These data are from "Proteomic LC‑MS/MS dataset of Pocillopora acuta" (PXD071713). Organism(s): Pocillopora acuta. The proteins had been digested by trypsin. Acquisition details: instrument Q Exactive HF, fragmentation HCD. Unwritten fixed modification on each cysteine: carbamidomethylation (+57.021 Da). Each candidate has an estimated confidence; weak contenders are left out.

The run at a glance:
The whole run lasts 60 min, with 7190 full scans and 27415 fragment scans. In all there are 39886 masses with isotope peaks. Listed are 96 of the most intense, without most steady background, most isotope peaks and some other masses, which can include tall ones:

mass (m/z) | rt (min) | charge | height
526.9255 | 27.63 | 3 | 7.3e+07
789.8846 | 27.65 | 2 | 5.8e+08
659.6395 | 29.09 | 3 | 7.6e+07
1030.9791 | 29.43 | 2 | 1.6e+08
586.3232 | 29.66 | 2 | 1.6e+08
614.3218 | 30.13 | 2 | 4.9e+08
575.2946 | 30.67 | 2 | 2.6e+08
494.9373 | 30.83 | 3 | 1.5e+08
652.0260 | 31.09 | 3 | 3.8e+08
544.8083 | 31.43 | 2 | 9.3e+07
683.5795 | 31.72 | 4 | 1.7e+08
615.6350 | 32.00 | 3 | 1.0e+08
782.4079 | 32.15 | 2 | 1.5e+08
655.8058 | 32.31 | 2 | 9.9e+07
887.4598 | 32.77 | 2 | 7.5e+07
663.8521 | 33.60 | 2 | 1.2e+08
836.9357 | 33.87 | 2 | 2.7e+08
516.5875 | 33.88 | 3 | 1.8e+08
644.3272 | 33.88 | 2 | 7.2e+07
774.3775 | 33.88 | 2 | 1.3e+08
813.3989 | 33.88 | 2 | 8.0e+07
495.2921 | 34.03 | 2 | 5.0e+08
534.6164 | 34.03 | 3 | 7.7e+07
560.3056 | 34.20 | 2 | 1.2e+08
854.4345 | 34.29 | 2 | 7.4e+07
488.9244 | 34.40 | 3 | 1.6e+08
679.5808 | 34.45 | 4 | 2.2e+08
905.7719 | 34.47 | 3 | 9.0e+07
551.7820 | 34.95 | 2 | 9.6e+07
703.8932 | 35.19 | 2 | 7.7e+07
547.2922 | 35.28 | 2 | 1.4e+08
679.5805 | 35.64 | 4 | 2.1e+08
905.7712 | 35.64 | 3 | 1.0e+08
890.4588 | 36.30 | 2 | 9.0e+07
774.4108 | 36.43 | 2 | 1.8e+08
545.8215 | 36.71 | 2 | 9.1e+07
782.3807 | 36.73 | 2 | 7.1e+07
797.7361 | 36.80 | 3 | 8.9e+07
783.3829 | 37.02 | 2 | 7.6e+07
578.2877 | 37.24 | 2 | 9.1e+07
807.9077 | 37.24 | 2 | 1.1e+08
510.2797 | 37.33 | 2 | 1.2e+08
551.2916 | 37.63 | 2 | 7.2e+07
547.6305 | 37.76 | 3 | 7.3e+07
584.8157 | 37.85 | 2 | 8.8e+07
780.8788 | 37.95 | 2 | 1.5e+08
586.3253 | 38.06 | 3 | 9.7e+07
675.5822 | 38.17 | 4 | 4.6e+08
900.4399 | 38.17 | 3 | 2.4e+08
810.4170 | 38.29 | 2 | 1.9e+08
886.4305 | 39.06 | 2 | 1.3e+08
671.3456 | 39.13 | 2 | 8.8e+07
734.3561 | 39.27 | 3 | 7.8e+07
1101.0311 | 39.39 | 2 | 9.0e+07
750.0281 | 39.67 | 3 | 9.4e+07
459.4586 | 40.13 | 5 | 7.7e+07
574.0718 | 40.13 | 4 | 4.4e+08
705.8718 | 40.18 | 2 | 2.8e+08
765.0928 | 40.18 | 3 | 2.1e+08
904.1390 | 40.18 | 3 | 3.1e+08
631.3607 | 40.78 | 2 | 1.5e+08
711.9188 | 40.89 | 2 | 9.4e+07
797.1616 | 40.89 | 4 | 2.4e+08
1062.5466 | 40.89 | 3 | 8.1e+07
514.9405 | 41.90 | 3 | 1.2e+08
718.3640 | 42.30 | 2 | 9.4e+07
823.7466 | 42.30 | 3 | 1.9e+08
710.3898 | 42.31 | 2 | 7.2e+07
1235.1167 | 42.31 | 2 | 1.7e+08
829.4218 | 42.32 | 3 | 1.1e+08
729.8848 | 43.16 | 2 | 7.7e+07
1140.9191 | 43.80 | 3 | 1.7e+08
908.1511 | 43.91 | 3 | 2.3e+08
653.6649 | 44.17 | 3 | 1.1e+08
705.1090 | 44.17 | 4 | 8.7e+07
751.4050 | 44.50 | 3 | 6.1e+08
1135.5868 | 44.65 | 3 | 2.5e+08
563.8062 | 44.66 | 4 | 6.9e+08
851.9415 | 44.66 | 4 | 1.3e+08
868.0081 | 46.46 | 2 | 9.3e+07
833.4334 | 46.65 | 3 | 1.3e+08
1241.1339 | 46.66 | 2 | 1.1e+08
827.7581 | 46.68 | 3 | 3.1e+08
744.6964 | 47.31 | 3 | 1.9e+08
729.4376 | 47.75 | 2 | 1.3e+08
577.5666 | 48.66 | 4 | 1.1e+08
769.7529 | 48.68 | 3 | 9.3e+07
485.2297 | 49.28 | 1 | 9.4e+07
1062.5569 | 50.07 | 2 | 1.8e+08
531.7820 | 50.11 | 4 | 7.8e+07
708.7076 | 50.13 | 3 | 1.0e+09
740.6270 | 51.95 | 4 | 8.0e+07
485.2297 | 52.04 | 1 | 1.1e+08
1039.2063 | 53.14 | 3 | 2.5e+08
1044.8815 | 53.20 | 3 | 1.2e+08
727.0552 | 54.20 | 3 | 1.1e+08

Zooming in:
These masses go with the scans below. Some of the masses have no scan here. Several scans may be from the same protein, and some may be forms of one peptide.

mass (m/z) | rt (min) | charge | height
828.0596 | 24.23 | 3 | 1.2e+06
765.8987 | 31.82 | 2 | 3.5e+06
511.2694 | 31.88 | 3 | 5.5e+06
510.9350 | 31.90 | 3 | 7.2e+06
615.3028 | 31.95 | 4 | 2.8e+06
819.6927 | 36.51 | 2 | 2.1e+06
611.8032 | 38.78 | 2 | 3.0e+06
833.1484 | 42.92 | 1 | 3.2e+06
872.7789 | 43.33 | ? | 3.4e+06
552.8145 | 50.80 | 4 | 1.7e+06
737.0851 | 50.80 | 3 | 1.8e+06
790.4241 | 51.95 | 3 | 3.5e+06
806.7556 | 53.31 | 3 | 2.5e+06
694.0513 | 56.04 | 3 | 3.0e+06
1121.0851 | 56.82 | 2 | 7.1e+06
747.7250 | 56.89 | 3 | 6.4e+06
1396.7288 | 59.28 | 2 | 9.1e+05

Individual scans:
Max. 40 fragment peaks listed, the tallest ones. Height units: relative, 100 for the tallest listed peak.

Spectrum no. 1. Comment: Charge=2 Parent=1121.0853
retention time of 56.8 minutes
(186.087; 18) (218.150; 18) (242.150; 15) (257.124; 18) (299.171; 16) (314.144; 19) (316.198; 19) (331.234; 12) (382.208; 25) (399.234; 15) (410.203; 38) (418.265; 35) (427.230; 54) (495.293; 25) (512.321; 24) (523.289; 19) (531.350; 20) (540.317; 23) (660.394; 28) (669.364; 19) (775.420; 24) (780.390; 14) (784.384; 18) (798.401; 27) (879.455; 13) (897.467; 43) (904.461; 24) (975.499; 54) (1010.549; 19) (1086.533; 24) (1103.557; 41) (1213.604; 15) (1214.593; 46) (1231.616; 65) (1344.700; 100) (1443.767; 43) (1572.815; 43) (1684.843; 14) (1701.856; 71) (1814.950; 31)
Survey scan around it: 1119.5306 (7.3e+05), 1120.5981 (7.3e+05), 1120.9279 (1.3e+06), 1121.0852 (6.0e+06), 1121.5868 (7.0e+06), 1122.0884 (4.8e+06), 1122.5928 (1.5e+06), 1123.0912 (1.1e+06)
Candidates, best first:
1. LGAGQIEEVIQQAEDELSLAK | very strong
Fragment ions: 186.087 = int(GQ); 218.150 = y2; 242.150 = b3; 257.124 = int(QQ); 299.171 = b4; 314.144 = int(GAGQ); 331.234 = y3; 399.234 = a5; 410.203 = b5-NH3; 418.265 = y4; 427.230 = b5; 512.321 = a6; 523.289 = b6-NH3; 531.350 = y5; 540.317 = b6; 660.394 = y6; 775.420 = y7; 780.390 = b8-H2O; 798.401 = b8; 879.455 = b9-H2O; 897.467 = b9; 904.461 = y8; 975.499 = y9; 1010.549 = b10; 1086.533 = y10-NH3; 1103.557 = y10; 1213.604 = y11-H2O; 1214.593 = y11-NH3; 1231.616 = y11; 1344.700 = y12; 1443.767 = y13; 1572.815 = y14; 1701.856 = y15; 1814.950 = y16

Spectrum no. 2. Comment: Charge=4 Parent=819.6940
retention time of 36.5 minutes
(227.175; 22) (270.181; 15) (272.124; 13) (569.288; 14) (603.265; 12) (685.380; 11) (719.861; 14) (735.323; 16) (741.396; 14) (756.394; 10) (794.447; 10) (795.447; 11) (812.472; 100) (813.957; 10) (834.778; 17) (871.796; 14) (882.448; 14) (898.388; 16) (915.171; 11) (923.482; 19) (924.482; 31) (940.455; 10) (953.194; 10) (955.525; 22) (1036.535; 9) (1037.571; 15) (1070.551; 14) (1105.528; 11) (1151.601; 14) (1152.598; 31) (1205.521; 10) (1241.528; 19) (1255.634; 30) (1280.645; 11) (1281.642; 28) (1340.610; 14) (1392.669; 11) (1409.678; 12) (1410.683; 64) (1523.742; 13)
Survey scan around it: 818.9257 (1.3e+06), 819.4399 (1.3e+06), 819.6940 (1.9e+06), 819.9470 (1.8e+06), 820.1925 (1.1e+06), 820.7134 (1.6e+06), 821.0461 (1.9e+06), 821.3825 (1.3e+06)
Candidates, best first:
1. AAEFLLQHNQGENAKPVVSFIAGVTAPPGRR at M+1 | weak
Fragment ions: 272.124 = b3; 756.394 = b7-NH3; 812.472 = y16++; 834.778 = y24+++; 915.171 = y26+++; 924.482 = b17++; 1152.598 = b10; 1523.742 = b14

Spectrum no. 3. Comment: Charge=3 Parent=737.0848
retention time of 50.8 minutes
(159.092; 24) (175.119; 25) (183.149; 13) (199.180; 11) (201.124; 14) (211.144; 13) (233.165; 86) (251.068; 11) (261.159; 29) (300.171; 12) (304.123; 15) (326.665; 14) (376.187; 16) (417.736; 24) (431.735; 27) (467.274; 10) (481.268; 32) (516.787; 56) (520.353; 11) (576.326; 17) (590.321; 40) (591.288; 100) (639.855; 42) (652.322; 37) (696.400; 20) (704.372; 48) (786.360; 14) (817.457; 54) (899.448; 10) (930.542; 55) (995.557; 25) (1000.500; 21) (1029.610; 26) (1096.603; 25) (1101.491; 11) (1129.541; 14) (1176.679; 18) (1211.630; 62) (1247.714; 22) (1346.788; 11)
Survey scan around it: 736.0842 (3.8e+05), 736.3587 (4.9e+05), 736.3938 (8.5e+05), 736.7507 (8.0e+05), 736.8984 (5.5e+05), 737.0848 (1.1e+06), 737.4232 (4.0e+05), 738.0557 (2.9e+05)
Candidates, best first:
1. KAM[+15.9949]APHPLVAFVLLLPFGDR at M+1 | strong
Fragment ions: 175.119 = y1; 183.149 = int(PL-CO); 211.144 = int(PL); 326.665 = b6++; 431.735 = b8++; 481.268 = b9++; 516.787 = b10++; 590.321 = b11++; 591.288 = y5; 639.855 = b12++; 652.322 = b6; 696.400 = b13++; 704.372 = y6; 817.457 = y7; 930.542 = y8; 1029.610 = y9; 1176.679 = y10; 1247.714 = y11; 1346.788 = y12

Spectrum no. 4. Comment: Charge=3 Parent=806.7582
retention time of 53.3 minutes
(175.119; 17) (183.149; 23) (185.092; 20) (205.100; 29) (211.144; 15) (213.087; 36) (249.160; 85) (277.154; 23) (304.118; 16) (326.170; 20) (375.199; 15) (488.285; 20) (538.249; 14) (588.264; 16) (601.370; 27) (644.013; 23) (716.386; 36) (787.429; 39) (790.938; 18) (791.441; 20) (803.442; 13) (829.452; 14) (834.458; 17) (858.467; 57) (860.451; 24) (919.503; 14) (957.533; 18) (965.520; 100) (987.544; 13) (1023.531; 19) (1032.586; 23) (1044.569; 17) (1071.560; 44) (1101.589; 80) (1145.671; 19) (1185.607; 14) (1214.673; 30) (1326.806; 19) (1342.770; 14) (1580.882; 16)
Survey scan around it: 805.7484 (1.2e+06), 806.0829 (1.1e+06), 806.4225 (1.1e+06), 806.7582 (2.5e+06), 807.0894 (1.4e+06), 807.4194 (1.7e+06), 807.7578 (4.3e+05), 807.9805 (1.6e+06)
Candidates, best first:
1. YLPDPLDFDKIGSVAADIIAER | very strong
Fragment ions: 175.119 = y1; 183.149 = int(LP-CO); 185.092 = int(PD-CO); 211.144 = int(LP); 213.087 = int(PD); 249.160 = a2; 277.154 = b2; 326.170 = int(LPD); 375.199 = y3; 488.285 = y4; 538.249 = int(PDPLD); 588.264 = int(PLDFD); 601.370 = y5; 716.386 = y6; 787.429 = y7; 858.467 = y8; 860.451 = y16++; 957.533 = y9; 965.520 = y18++; 1044.569 = y10; 1071.560 = y20++; 1101.589 = y11; 1214.673 = y12; 1342.770 = y13

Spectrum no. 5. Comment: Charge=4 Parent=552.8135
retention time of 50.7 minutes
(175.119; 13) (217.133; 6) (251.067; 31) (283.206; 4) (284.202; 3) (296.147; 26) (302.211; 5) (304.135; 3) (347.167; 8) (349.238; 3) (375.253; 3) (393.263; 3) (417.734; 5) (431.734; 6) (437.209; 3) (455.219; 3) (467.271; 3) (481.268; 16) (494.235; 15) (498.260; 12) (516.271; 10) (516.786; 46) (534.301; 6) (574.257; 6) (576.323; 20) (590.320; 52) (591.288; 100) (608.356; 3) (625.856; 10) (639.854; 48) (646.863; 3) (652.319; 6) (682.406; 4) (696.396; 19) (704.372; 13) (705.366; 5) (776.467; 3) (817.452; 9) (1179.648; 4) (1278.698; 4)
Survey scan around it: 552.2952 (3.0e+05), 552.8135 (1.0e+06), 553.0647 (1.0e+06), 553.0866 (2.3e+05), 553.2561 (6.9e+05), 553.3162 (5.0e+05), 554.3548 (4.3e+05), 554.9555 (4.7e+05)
Candidates, best first:
1. KAM[+15.9949]APHPLVAFVLLLPFGDR | very strong
Fragment ions: 175.119 = y1; 296.147 = y5++; 347.167 = y3; 431.734 = b8++; 481.268 = b9++; 494.235 = y4; 516.786 = b10++; 574.257 = y5-NH3; 590.320 = b11++; 591.288 = y5; 639.854 = b12++; 652.319 = b6; 696.396 = b13++; 704.372 = y6; 817.452 = y7; 1278.698 = b12

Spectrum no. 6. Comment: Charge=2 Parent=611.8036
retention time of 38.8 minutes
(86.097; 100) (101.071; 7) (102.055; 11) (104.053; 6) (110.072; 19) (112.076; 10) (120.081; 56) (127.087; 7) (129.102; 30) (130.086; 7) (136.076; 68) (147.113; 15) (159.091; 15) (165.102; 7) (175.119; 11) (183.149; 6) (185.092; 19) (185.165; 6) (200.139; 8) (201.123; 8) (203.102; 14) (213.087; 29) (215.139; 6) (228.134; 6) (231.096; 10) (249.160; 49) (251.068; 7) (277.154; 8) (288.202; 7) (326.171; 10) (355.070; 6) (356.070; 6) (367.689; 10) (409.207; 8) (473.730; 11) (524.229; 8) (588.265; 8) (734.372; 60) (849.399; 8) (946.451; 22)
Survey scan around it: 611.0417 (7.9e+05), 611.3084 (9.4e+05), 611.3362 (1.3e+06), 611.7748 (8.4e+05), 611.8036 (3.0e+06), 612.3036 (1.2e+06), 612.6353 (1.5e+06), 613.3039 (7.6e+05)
Against scan 4, this peptide measures about 1195.66 Da lighter. The peaks in common include scan 4's b2. Shifted by that mass, divided by the ion's charge: scan 4's y13 to 147.113 (y1 here), y18++ to 367.689 (y6++ here), y20++ to 473.730 (y8++ here).
Candidates, best first:
1. YLPDPLDFDK | very strong
Fragment ions: 86.097 = Imm-L/I; 120.081 = Imm-F; 129.102 = y1-H2O; 130.086 = y1-NH3; 136.076 = Imm-Y; 147.113 = y1; 185.092 = int(PD-CO); 213.087 = int(PD); 249.160 = a2; 277.154 = b2; 326.171 = int(LPD); 367.689 = y6++; 409.207 = y3; 473.730 = y8++; 524.229 = y4; 588.265 = int(PLDFD); 734.372 = y6; 849.399 = y7; 946.451 = y8

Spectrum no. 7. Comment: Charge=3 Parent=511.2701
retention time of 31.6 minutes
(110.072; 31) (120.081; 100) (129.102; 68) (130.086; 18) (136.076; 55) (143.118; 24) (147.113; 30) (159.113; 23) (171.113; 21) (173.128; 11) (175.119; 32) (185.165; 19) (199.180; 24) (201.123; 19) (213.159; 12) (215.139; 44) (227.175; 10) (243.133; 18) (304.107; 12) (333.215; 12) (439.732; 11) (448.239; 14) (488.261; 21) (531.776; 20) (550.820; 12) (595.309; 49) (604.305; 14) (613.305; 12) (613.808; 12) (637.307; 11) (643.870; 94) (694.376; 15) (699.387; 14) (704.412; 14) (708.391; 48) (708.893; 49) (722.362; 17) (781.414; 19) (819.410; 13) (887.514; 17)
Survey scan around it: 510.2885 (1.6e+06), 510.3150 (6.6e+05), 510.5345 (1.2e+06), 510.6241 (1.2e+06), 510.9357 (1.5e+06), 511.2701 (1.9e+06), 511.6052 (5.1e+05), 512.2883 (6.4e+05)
Candidates, best first:
1. GGQSHLGLSVFDSVK at M+1 | very strong
Fragment ions: 110.072 = Imm-H; 120.081 = Imm-F; 129.102 = y1-H2O; 130.086 = y1-NH3; 147.113 = y1; 333.215 = y3; 448.239 = y4; 595.309 = y5; 637.307 = b7; 694.376 = y6; 781.414 = y7; 819.410 = b9-H2O

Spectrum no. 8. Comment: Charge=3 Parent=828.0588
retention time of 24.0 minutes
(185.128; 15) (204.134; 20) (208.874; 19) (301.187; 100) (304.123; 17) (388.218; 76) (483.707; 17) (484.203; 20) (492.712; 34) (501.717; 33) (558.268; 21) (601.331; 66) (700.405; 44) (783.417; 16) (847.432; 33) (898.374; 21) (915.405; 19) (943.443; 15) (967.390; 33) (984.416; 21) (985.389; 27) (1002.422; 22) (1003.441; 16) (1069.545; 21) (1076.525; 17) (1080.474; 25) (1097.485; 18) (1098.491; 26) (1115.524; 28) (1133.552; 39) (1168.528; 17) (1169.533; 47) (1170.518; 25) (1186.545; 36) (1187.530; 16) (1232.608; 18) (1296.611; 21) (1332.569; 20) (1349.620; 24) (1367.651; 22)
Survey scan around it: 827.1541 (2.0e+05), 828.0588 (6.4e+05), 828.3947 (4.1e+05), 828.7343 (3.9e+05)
Candidates, best first:
1. QGTFHSEQSIAYGTQM[+15.9949]VGGVSPGK | very strong
Fragment ions: 185.128 = int(IA); 204.134 = y2; 301.187 = y3; 388.218 = y4; 492.712 = b9-H2O++; 501.717 = b9++; 558.268 = b10++; 601.331 = y7; 700.405 = y8; 847.432 = y9; 898.374 = b8-NH3; 915.405 = b8; 984.416 = b9-H2O; 985.389 = b9-NH3; 1002.422 = b9; 1076.525 = y11; 1097.485 = b10-H2O; 1098.491 = b10-NH3; 1115.524 = b10; 1133.552 = y12; 1168.528 = b23++; 1169.533 = b11-NH3; 1186.545 = b11; 1296.611 = y13; 1332.569 = b12-NH3; 1349.620 = b12; 1367.651 = y14

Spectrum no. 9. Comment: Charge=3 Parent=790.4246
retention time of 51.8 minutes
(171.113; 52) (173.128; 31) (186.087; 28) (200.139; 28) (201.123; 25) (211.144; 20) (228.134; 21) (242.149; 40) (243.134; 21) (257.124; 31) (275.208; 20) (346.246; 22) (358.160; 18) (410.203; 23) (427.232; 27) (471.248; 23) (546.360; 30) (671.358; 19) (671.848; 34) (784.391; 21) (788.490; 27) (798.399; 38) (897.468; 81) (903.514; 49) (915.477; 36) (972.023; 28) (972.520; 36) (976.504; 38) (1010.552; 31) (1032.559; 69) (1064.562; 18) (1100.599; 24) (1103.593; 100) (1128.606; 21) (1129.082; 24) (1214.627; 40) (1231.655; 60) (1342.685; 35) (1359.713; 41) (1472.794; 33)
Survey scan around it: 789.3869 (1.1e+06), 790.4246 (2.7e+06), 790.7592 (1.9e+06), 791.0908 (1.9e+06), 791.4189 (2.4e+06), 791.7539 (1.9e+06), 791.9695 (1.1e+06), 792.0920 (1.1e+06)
Relative to scan 1, the neutral mass is about 128.10 Da heavier. The peaks in common include that scan's b3, b5, b8, b9 and b10. Moved by the same mass: scan 1's y2 to 346.246 (y3 here), y4 to 546.360 (y5 here), y6 to 788.490 (y7 here), y7 to 903.514 (y8 here), y8 to 1032.559 (y9 here).
Candidates, best first:
1. LGAGQIEEVIQQAEDELSLAKK | very strong
Fragment ions: 171.113 = b2; 173.128 = int(LS-CO); 186.087 = int(GQ); 200.139 = int(AK); 201.123 = int(LS); 242.149 = b3; 243.134 = int(IE); 257.124 = int(QQ); 275.208 = y2; 346.246 = y3; 358.160 = int(EEV); 410.203 = b5-NH3; 427.232 = b5; 471.248 = int(IEEV); 546.360 = y5; 671.358 = y12-H2O++; 671.848 = y12-NH3++; 788.490 = y7; 798.399 = b8; 897.468 = b9; 903.514 = y8; 915.477 = y16++; 972.023 = y17++; 972.520 = y17++ isotope; 1010.552 = b10; 1032.559 = y9; 1064.562 = y19++; 1103.593 = y10; 1214.627 = y11-NH3; 1231.655 = y11; 1342.685 = y12-NH3; 1359.713 = y12; 1472.794 = y13

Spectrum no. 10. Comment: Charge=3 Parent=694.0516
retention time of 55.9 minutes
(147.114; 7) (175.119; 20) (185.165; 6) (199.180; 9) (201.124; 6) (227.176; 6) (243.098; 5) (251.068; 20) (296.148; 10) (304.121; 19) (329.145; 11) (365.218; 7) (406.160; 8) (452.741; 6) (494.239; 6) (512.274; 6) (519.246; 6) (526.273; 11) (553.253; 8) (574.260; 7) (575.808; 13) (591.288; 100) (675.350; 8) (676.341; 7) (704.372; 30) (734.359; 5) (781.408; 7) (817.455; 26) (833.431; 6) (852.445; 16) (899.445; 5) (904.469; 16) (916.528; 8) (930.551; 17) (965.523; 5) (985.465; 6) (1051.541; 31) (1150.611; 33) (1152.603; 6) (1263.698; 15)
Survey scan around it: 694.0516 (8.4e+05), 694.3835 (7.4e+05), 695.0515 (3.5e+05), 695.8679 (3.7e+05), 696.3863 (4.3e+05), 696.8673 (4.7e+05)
Compared with scan 5, the neutral mass is about 128.09 Da lighter. The peaks in common include that scan's y1, y4, y5, y5++, y6 and y7. Moved by the same mass, divided by the ion's charge: scan 5's b10++ to 452.741 (b9++ here), b11++ to 526.273 (b10++ here), b12 to 1150.611 (b11 here), b12++ to 575.808 (b11++ here).
Candidates, best first:
1. AM[+15.9949]APHPLVAFVLLLPFGDR | very strong
Fragment ions: 175.119 = y1; 199.180 = int(LL-CO); 227.176 = int(LL); 296.148 = y5++; 452.741 = b9++; 494.239 = y4; 526.273 = b10++; 574.260 = y5-NH3; 575.808 = b11++; 591.288 = y5; 704.372 = y6; 734.359 = b7; 817.455 = y7; 833.431 = b8; 904.469 = b9; 930.551 = y8; 1051.541 = b10; 1150.611 = b11; 1263.698 = b12

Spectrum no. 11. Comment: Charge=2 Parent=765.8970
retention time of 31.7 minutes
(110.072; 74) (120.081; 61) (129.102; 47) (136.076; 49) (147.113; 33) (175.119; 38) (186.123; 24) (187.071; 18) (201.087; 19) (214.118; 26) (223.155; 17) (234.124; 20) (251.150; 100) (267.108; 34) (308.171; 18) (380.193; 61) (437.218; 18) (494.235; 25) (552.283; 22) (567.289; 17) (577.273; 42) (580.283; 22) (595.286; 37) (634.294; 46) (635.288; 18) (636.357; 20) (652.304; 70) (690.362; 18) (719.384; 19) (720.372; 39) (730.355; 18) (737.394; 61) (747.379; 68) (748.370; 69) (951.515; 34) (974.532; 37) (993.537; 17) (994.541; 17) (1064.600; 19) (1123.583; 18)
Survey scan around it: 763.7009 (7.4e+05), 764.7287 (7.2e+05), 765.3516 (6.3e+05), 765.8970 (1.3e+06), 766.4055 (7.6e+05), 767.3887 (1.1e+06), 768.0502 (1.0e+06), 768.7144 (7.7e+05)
Candidates, best first:
1. GGQSHLGLSVFDSVK | strong
Fragment ions: 110.072 = Imm-H; 120.081 = Imm-F; 129.102 = y1-H2O; 147.113 = y1; 308.171 = int(HLG); 580.283 = b6; 737.394 = y14++; 951.515 = y9; 1064.600 = y10

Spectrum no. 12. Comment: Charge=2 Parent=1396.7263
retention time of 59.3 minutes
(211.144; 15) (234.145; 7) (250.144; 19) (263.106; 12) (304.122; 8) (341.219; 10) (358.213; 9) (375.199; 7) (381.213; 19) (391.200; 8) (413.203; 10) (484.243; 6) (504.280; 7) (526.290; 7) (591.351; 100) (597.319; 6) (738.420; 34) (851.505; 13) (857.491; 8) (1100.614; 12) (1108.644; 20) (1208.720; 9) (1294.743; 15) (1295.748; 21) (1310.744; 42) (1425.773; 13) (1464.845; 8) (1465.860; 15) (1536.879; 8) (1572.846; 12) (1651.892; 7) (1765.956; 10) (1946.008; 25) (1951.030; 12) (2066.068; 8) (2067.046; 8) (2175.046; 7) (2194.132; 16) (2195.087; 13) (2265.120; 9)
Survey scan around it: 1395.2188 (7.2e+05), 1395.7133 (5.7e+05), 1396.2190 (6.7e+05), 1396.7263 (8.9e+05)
Candidates, best first:
1. LLNYLNDPFEFDPIGSVAANIIAER at M+1 | strong
Fragment ions: 341.219 = b3; 375.199 = y3; 391.200 = int(LNY); 504.280 = b4; 857.491 = y8; 1100.614 = y11; 1310.744 = y13; 1425.773 = y14; 1572.846 = y15; 1946.008 = y18; 2175.046 = y20

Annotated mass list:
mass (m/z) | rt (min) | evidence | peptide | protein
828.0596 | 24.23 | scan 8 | QGTFHSEQSIAYGTQM[+15.9949]VGGVSPGK | Succinate--CoA ligase [ADP/GDP-forming] subunit alpha, mitochondrial (A0A3M6TAX3)
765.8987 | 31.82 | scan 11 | GGQSHLGLSVFDSVK | Succinate--CoA ligase [ADP/GDP-forming] subunit alpha, mitochondrial (A0A3M6TAX3)
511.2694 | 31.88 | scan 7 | GGQSHLGLSVFDSVK at M+1 | Succinate--CoA ligase [ADP/GDP-forming] subunit alpha, mitochondrial (A0A3M6TAX3)
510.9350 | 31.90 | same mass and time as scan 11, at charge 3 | GGQSHLGLSVFDSVK | Succinate--CoA ligase [ADP/GDP-forming] subunit alpha, mitochondrial (A0A3M6TAX3)
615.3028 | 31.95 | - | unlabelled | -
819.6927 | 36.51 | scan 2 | AAEFLLQHNQGENAKPVVSFIAGVTAPPGRR at M+1 (uncertain) | Succinate--CoA ligase [ADP/GDP-forming] subunit alpha, mitochondrial (A0A3M6TAX3), if the peptide is right
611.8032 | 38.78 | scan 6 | YLPDPLDFDK | Cytochrome P450 (A0AAU9XGL5)
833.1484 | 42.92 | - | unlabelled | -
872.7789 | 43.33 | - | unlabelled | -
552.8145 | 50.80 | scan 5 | KAM[+15.9949]APHPLVAFVLLLPFGDR | Cytochrome P450 (A0AAU9XGL5)
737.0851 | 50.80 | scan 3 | KAM[+15.9949]APHPLVAFVLLLPFGDR at M+1 | Cytochrome P450 (A0AAU9XGL5)
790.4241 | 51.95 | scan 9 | LGAGQIEEVIQQAEDELSLAKK | NADH dehydrogenase [ubiquinone] 1 alpha subcomplex subunit 5 (A0AAU9WHB3)
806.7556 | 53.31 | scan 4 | YLPDPLDFDKIGSVAADIIAER | Cytochrome P450 (A0AAU9XGL5)
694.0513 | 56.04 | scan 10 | AM[+15.9949]APHPLVAFVLLLPFGDR | Cytochrome P450 (A0AAU9XGL5)
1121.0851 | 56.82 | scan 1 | LGAGQIEEVIQQAEDELSLAK | NADH dehydrogenase [ubiquinone] 1 alpha subcomplex subunit 5 (A0AAU9WHB3)
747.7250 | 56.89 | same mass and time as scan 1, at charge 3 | LGAGQIEEVIQQAEDELSLAK | NADH dehydrogenase [ubiquinone] 1 alpha subcomplex subunit 5 (A0AAU9WHB3)
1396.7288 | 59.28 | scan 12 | LLNYLNDPFEFDPIGSVAANIIAER at M+1 | a variant or close relative of Cytochrome P450 (A0AAU9XGL5)

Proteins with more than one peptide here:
- Scans 1 and 9: 2 peptides of NADH dehydrogenase [ubiquinone] 1 alpha subcomplex subunit 5 (PMEA_00005564, A0AAU9WHB3, Pocillopora meandrina). These scans cover residues 73-94 of its 116 residues.
- Scans 3, 4, 5, 6, 10 and 12: 5 peptides of Cytochrome P450 (PMEA_00023698, A0AAU9XGL5, Pocillopora meandrina) or of its close relatives.
- Scans 7, 8 and 11: 2 peptides of Succinate--CoA ligase [ADP/GDP-forming] subunit alpha, mitochondrial (pdam_00015226, A0A3M6TAX3, Pocillopora damicornis). These scans cover residues 47-85 of its 329 residues. Scan 2 may belong here too.